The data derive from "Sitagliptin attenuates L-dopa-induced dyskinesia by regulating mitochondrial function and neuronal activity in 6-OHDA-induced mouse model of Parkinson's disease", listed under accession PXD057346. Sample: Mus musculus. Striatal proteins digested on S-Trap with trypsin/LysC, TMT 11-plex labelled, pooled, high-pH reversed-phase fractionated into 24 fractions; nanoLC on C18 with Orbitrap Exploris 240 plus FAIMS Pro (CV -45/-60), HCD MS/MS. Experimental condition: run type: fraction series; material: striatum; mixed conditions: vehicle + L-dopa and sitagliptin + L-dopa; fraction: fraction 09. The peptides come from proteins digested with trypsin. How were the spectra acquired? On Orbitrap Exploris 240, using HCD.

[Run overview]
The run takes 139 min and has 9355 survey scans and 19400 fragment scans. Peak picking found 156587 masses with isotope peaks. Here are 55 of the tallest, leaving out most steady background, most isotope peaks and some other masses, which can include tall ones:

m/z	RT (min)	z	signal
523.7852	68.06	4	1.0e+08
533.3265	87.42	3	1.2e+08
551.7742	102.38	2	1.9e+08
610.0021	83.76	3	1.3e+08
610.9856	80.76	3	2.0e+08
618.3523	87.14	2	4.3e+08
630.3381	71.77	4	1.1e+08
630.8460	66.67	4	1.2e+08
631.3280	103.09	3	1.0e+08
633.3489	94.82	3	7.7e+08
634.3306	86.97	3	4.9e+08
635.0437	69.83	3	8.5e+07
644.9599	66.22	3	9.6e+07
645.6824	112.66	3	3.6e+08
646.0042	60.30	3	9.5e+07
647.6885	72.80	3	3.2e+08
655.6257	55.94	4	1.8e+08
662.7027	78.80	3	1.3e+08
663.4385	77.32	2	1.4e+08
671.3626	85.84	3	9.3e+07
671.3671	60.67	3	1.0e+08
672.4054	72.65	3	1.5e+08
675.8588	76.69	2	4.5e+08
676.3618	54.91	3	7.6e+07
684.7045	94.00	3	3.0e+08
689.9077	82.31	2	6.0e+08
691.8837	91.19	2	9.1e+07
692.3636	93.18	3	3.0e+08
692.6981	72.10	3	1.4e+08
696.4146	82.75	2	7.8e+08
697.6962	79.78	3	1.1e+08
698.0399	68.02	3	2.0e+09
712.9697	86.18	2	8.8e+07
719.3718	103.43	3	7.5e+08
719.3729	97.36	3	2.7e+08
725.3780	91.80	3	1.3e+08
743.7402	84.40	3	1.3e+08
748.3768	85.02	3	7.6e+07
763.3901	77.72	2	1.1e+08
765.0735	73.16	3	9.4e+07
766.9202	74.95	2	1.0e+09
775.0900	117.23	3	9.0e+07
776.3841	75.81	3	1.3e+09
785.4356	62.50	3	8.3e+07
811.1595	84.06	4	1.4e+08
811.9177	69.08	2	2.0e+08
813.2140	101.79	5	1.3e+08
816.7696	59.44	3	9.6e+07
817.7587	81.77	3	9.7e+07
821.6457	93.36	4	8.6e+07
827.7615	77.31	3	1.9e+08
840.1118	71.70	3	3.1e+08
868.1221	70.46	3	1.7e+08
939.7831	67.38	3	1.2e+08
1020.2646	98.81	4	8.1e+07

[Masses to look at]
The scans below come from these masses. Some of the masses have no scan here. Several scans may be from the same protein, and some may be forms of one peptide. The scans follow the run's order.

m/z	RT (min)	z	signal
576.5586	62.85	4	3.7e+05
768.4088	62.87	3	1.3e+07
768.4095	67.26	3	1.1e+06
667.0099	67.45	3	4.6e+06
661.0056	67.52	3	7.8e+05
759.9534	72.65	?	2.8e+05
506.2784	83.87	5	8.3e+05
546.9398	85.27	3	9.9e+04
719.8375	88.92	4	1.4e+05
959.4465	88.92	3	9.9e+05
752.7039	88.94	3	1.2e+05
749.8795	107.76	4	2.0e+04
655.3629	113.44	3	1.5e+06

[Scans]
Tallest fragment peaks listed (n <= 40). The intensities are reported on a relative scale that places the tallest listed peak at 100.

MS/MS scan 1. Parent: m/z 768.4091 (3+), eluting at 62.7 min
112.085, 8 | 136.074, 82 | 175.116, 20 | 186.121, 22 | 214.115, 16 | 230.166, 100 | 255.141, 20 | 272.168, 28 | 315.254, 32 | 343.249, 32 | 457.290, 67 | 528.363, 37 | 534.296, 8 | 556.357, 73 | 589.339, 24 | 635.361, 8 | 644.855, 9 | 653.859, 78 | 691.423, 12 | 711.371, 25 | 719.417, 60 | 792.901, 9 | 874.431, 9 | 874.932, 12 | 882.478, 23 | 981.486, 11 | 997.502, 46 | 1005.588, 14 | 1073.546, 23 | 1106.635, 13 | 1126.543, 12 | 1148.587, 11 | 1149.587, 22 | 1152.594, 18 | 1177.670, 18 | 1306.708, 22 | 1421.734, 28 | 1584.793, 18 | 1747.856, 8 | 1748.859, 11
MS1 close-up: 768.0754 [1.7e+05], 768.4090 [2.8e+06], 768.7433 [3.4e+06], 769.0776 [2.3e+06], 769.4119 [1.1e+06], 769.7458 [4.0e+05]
Putative peptide: [+229.1629]-INVYYN[+0.9840]EATGGK[+229.1629]YVPR
Confidence in the match: 99%
Identified fragments: 112.09 imm. R-NH3, 136.07 imm. Y, 175.12 y1, 186.12 y3²⁺, 214.12 int NV, 230.17 cleaved tag, 255.14 y2-NH3, 272.17 y2, 315.25 a1, 343.25 b1, 457.29 b2, 528.36 a3, 534.30 y4, 556.36 b3, 589.34 y9²⁺, 635.36 int GGK[+229.1629]Y, 644.86 y10-H2O²⁺, 653.86 y10²⁺, 691.42 a4, 711.37 y11²⁺, 719.42 b4, 792.90 y12²⁺, 874.43 y13²⁺, 874.93 y13²⁺ iso1, 882.48 b5, 997.50 b6, 1005.59 y7, 1106.64 y8, 1126.54 b7, 1177.67 y9, 1306.71 y10, 1421.73 y11, 1584.79 y12, 1747.86 y13, 1748.86 y13 iso1

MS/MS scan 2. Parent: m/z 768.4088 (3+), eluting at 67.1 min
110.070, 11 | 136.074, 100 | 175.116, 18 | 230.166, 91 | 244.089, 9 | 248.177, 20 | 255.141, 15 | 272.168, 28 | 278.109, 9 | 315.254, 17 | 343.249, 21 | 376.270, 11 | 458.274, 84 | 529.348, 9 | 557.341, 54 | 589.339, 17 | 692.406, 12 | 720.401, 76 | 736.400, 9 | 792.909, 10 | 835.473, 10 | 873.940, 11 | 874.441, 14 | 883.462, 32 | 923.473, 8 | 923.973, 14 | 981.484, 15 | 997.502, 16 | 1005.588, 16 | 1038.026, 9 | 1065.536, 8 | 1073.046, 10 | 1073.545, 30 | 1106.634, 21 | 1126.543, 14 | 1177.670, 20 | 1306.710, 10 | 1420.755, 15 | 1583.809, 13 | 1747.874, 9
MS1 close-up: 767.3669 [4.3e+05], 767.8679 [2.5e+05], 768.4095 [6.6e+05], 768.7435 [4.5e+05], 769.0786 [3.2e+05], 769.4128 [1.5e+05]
Same precursor as scan 1, but 4 min later. A modification may sit on another residue here, which would move the fragments between the two sites. Shared peaks include scan 1's b7, y1, y2, y7, y8, y9, y9²⁺ and y10.
Putative peptide: [+229.1629]-IN[+0.9840]VYYNEATGGK[+229.1629]YVPR
Confidence in the match: 99%
Identified fragments: 136.07 imm. Y, 175.12 y1, 230.17 cleaved tag, 244.09 int NE, 255.14 y2-NH3, 272.17 y2, 278.11 int YN, 315.25 a1, 343.25 b1, 458.27 b2, 529.35 a3, 557.34 b3, 589.34 y9²⁺, 692.41 a4, 720.40 b4, 873.94 y13²⁺, 874.44 y13²⁺ iso1, 883.46 b5, 923.47 y14²⁺, 923.97 y14²⁺ iso1, 997.50 b6, 1005.59 y7, 1106.63 y8, 1126.54 b7, 1177.67 y9, 1306.71 y10, 1420.76 y11, 1583.81 y12

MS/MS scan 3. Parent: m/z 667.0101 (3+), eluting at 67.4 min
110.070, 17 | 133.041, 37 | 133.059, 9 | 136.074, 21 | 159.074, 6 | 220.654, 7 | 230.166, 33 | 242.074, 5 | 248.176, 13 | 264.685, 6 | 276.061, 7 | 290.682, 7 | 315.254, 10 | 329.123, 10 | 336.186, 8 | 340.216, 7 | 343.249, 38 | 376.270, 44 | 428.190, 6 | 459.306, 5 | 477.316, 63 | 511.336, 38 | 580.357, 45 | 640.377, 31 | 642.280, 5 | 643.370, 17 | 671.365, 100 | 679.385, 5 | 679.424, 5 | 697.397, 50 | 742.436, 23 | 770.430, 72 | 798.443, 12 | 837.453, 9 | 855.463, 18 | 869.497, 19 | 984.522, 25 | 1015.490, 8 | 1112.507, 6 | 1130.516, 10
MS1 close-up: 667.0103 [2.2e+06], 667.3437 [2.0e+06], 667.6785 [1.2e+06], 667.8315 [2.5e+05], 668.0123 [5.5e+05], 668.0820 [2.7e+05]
Putative peptide: [+229.1629]-LPAC[+57.0215]VVDC[+57.0215]GTGYTK[+229.1629]
Confidence in the match: 99%
Identified fragments: 133.04 imm. C(cam), 136.07 imm. Y, 159.07 int GT, 230.17 cleaved tag, 276.06 int DC[+57.0215], 315.25 a1, 329.12 int PAC[+57.0215], 343.25 b1, 376.27 y1, 428.19 int PAC[+57.0215]V, 459.31 y2-H2O, 477.32 y2, 511.34 b3, 640.38 y3, 642.28 int PAC[+57.0215]VVD, 643.37 a4, 671.37 b4, 679.39 y4-H2O, 697.40 y4, 742.44 a5, 770.43 b5, 798.44 y5, 837.45 y6-H2O, 855.46 y6, 869.50 b6, 984.52 b7, 1015.49 y7, 1112.51 y8-H2O, 1130.52 y8

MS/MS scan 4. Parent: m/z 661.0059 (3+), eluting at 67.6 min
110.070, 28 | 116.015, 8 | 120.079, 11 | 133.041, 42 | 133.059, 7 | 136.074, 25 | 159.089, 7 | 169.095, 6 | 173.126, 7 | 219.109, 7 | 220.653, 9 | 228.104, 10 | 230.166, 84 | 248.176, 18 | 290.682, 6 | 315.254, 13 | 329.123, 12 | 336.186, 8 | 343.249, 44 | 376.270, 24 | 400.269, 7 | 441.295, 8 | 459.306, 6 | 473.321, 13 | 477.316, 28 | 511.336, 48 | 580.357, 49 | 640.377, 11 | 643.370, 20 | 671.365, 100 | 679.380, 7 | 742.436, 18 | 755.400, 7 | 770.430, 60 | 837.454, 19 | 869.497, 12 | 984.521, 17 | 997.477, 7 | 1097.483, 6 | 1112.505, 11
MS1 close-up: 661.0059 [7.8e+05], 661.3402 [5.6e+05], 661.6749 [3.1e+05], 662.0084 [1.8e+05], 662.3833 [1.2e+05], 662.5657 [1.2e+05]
Compared with scan 3, the neutral mass is about 18.01 Da lighter. Shared peaks include that scan's b3, b4, b5, b6, b7, y1, y2 and y3. Moved by the same mass: that scan's y6 to 837.45, y7 to 997.48, y8 to 1112.51.
Putative peptide: [+229.1629]-LPAC[+57.0215]VVDC[+57.0215]GT[-18.0106]GYTK[+229.1629]
Confidence in the match: 70%
Next best: [+229.1629]-LPAC[+57.0215]VVDC[+57.0215]GTGYT[-18.0106]K[+229.1629] (prob. 10%); something else (prob. 20%)
Identified fragments, taking the likeliest candidate: 133.04 imm. C(cam), 136.07 imm. Y, 169.10 int PA, 230.17 cleaved tag, 315.25 a1, 329.12 int PAC[+57.0215], 343.25 b1, 376.27 y1, 459.31 y2-H2O, 477.32 y2, 511.34 b3, 640.38 y3, 643.37 a4, 671.37 b4, 679.38 y4-H2O, 742.44 a5, 770.43 b5, 837.45 y6, 869.50 b6, 984.52 b7, 997.48 y7, 1112.51 y8

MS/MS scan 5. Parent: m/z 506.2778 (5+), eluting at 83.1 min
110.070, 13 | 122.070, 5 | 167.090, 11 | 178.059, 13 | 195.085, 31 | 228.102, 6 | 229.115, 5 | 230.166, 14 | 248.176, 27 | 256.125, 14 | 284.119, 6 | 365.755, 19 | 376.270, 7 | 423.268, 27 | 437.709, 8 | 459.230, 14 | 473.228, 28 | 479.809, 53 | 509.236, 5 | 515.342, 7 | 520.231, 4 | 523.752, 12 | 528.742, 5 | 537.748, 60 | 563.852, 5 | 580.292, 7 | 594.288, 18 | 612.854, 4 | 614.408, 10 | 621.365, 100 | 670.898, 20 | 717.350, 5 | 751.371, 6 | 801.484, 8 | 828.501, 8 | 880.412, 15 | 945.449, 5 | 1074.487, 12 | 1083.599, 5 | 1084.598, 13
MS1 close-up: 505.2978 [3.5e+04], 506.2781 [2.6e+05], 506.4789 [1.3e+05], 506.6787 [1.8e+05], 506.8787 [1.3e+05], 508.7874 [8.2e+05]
Putative peptide: [+229.1629]-GHYTEGAELVDS[-18.0106]VLDVVRK[+229.1629]
Confidence in the match: 85%
Next best: something else (prob. 15%)
Identified fragments: 110.07 imm. H, 229.12 int LD, 230.17 cleaved tag, 284.12 int VDS[-18.0106], 365.76 y4²⁺, 376.27 y1, 423.27 y5²⁺, 437.71 b6²⁺, 473.23 b7²⁺, 479.81 y6²⁺, 515.34 y2-NH3, 528.74 b8-H2O²⁺, 537.75 b8²⁺, 563.85 y8²⁺, 594.29 b9²⁺, 612.85 y9-NH3²⁺, 614.41 y3-NH3, 621.37 y9²⁺, 670.90 y10²⁺, 828.50 y5-NH3, 945.45 b7, 1074.49 b8

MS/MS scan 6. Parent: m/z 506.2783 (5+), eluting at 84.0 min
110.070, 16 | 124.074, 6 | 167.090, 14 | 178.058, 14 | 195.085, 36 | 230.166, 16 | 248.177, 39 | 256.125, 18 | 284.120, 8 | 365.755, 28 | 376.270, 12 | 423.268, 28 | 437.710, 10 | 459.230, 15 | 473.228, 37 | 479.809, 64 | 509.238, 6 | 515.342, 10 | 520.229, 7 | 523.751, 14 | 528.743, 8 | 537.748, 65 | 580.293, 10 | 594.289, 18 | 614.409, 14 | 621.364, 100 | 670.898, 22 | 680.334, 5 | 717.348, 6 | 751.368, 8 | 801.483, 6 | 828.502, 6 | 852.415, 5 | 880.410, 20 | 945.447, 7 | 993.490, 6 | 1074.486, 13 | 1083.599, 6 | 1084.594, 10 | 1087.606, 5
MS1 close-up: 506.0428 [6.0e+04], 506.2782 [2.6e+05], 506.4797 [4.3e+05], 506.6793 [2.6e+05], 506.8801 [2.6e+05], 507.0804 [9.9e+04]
The same precursor as scan 5. Shared peaks include that scan's b8²⁺, b9²⁺, y1, y4²⁺, y5²⁺, y6²⁺, y9²⁺ and y10²⁺.
Putative peptide: [+229.1629]-GHYTEGAELVDS[-18.0106]VLDVVRK[+229.1629]
Confidence in the match: 55%
Next best: [+229.1629]-GHYTEGAELVD[-18.0106]SVLDVVRK[+229.1629] (prob. 30%)
Identified fragments, taking the likeliest candidate: 110.07 imm. H, 230.17 cleaved tag, 284.12 int VDS[-18.0106], 365.76 y4²⁺, 376.27 y1, 423.27 y5²⁺, 437.71 b6²⁺, 473.23 b7²⁺, 479.81 y6²⁺, 515.34 y2-NH3, 528.74 b8-H2O²⁺, 537.75 b8²⁺, 594.29 b9²⁺, 614.41 y3-NH3, 621.36 y9²⁺, 670.90 y10²⁺, 828.50 y5-NH3, 945.45 b7, 1074.49 b8

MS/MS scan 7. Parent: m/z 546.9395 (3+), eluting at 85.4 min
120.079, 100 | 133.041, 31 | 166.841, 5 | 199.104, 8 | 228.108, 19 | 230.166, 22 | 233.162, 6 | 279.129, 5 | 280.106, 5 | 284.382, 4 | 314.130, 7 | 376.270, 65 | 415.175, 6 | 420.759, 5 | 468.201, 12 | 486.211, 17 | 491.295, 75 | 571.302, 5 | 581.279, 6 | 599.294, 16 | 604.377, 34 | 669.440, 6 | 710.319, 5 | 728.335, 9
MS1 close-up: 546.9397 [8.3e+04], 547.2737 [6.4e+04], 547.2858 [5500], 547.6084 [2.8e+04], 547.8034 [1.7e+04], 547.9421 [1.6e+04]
Putative peptide: TPESALEC[+57.0215]FLDK[+229.1629]
Confidence in the match: 99%
Identified fragments: 120.08 imm. F, 133.04 imm. C(cam), 199.10 b2, 230.17 cleaved tag, 314.13 int PES, 376.27 y1, 415.18 b4, 468.20 b5-H2O, 486.21 b5, 491.30 y2, 571.30 a6, 581.28 b6-H2O, 599.29 b6, 604.38 y3, 710.32 b7-H2O, 728.34 b7

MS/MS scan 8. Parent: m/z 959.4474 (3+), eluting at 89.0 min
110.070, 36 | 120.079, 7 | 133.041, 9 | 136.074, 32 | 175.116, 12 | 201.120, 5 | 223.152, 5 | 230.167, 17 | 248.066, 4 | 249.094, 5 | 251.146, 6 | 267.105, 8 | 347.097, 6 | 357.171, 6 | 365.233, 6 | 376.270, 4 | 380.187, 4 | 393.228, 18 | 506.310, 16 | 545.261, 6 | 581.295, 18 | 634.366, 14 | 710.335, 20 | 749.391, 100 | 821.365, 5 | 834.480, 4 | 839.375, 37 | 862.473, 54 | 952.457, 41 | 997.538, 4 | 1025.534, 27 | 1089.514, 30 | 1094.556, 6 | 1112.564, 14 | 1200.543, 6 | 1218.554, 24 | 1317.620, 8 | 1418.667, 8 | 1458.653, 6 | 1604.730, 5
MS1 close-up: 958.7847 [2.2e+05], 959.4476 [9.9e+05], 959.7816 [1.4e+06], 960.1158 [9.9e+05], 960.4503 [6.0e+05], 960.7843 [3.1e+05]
Putative peptide: [+229.1629]-YIQDIYSC[+57.0215]GETVEHLEESTAFR
Confidence in the match: 99%
Identified fragments: 110.07 imm. H, 120.08 imm. F, 133.04 imm. C(cam), 136.07 imm. Y, 175.12 y1, 201.12 int TV, 223.15 int HL-CO, 230.17 cleaved tag, 248.07 int SC[+57.0215], 249.09 int EH-H2O, 251.15 int HL, 267.11 int EH, 347.10 int C[+57.0215]GE, 357.17 int IQD, 365.23 a1, 380.19 int EHL, 393.23 b1, 506.31 b2, 545.26 y9²⁺, 581.30 y5, 634.37 b3, 710.34 y6, 749.39 b4, 821.37 y7-H2O, 834.48 a5, 839.38 y7, 862.47 b5, 952.46 y8, 997.54 a6, 1025.53 b6, 1089.51 y9, 1094.56 b7-H2O, 1112.56 b7, 1200.54 y10-H2O, 1218.55 y10, 1317.62 y11, 1418.67 y12, 1458.65 b10, 1604.73 y14

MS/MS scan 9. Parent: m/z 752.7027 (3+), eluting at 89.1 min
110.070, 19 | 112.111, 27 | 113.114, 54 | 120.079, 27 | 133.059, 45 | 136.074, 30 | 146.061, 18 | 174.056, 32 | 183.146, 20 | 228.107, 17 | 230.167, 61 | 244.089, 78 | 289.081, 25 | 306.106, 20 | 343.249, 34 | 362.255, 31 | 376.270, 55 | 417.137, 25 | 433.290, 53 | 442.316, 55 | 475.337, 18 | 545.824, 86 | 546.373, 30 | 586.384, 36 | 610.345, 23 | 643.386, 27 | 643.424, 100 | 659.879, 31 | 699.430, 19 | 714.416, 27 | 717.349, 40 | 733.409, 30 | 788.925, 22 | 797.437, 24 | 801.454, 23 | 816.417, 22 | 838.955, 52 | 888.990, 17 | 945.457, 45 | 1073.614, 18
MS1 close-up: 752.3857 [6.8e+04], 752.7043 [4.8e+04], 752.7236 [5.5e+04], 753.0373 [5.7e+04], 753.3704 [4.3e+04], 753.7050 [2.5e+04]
Putative peptide: [+42.0106]-MDQVM[+15.9949]QFVEPSRQFVK[+229.1629]
Confidence in the match: 90%
Identified fragments: 120.08 imm. F, 146.06 a1, 174.06 b1, 230.17 cleaved tag, 289.08 b2, 376.27 y1, 417.14 b3, 475.34 y2, 545.82 y7²⁺, 610.35 y8²⁺, 659.88 y9²⁺, 733.41 y10²⁺, 788.93 y11-NH3²⁺, 797.44 y11²⁺, 1073.61 y7-NH3

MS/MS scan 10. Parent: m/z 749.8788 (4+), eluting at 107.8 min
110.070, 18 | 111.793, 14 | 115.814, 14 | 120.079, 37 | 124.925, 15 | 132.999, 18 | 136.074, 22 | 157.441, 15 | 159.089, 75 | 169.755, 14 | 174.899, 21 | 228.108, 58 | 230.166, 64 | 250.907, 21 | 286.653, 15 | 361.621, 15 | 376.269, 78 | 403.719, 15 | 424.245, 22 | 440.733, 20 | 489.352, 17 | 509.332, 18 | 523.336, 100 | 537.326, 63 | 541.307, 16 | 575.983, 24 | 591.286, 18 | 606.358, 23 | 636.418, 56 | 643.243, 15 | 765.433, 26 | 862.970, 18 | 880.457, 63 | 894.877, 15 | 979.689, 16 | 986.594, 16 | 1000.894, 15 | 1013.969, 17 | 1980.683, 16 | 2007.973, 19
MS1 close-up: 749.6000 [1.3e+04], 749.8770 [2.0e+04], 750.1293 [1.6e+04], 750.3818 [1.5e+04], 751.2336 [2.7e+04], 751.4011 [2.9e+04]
Putative peptide: [+229.1629]-HGIVEDWDLMERFM[+15.9949]EQVIFK[+229.1629]
Confidence in the match: 55%
Next best: [+229.1629]-HGIVEDWDLM[+15.9949]ERFMEQVIFK[+229.1629] (prob. 35%)
Identified fragments, taking the likeliest candidate: 110.07 imm. H, 120.08 imm. F, 159.09 imm. W, 230.17 cleaved tag, 376.27 y1, 424.25 b2, 440.73 b6²⁺, 509.33 a3, 523.34 y2, 537.33 b3, 591.29 b8²⁺, 636.42 y3, 765.43 b5, 880.46 b6

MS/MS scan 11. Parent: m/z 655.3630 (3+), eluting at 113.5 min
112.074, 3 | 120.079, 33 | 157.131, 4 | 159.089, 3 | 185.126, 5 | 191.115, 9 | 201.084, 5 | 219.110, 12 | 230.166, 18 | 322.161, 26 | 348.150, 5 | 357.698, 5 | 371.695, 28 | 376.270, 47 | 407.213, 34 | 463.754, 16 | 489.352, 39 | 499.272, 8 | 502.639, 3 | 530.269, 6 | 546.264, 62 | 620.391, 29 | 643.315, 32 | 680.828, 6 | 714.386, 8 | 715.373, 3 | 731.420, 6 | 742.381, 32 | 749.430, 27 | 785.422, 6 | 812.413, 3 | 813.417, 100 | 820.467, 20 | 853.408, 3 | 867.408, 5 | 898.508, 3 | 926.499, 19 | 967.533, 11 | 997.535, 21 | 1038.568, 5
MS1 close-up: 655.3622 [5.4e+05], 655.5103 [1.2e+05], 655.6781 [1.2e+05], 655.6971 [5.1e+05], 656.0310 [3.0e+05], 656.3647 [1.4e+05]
Putative peptide: [+229.1629]-SNDPVALAFAEMLK[+229.1629]
Confidence in the match: 99%
Identified fragments: 120.08 imm. F, 157.13 int AL-CO, 185.13 int AL, 191.12 int AF-CO, 201.08 int AE, 219.11 int AF, 230.17 cleaved tag, 348.15 int FAE, 376.27 y1, 489.35 y2, 546.26 b3, 620.39 y3, 643.32 b4, 714.39 a5, 731.42 y4-H2O, 742.38 b5, 749.43 y4, 785.42 a6, 813.42 b6, 820.47 y5, 898.51 a7, 926.50 b7, 967.53 y6, 997.54 b8, 1038.57 y7

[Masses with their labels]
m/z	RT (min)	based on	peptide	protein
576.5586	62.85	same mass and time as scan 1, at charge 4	[+229.1629]-INVYYN[+0.9840]EATGGK[+229.1629]YVPR	Tubb4b
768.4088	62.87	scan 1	[+229.1629]-INVYYN[+0.9840]EATGGK[+229.1629]YVPR	Tubb4b
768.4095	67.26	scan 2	[+229.1629]-IN[+0.9840]VYYNEATGGK[+229.1629]YVPR	Tubb4b
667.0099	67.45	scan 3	[+229.1629]-LPAC[+57.0215]VVDC[+57.0215]GTGYTK[+229.1629]	Actr3
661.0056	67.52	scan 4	[+229.1629]-LPAC[+57.0215]VVDC[+57.0215]GT[-18.0106]GYTK[+229.1629] (uncertain)	Actr3, if the peptide is right
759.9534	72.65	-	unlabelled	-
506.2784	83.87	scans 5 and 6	[+229.1629]-GHYTEGAELVDS[-18.0106]VLDVVRK[+229.1629]	Tubb4b (or a close relative)
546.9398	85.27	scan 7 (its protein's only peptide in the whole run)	TPESALEC[+57.0215]FLDK[+229.1629]	Pde8b (rests on one peptide)
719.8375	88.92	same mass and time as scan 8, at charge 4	[+229.1629]-YIQDIYSC[+57.0215]GETVEHLEESTAFR	Cdc23
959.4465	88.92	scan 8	[+229.1629]-YIQDIYSC[+57.0215]GETVEHLEESTAFR	Cdc23
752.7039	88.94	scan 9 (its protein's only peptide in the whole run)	[+42.0106]-MDQVM[+15.9949]QFVEPSRQFVK[+229.1629]	Sec61g (rests on one peptide)
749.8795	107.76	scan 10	[+229.1629]-HGIVEDWDLMERFM[+15.9949]EQVIFK[+229.1629] (site uncertain)	Actr3
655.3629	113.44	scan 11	[+229.1629]-SNDPVALAFAEMLK[+229.1629]	Tmod2

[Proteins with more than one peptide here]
- Scans 1, 2, 5 and 6: 2 peptides of Tubulin beta-4B chain (Tubb4b, P68372). These scans cover residues 47-62 and 104-122 of its 445 residues. 1 of the peptides could also come from a close relative.
- Scans 3 and 10: 2 peptides of Actin-related protein 3 (Actr3, Q99JY9). These scans cover residues 5-18 and 80-99 of its 418 residues. Scan 4 may belong here too.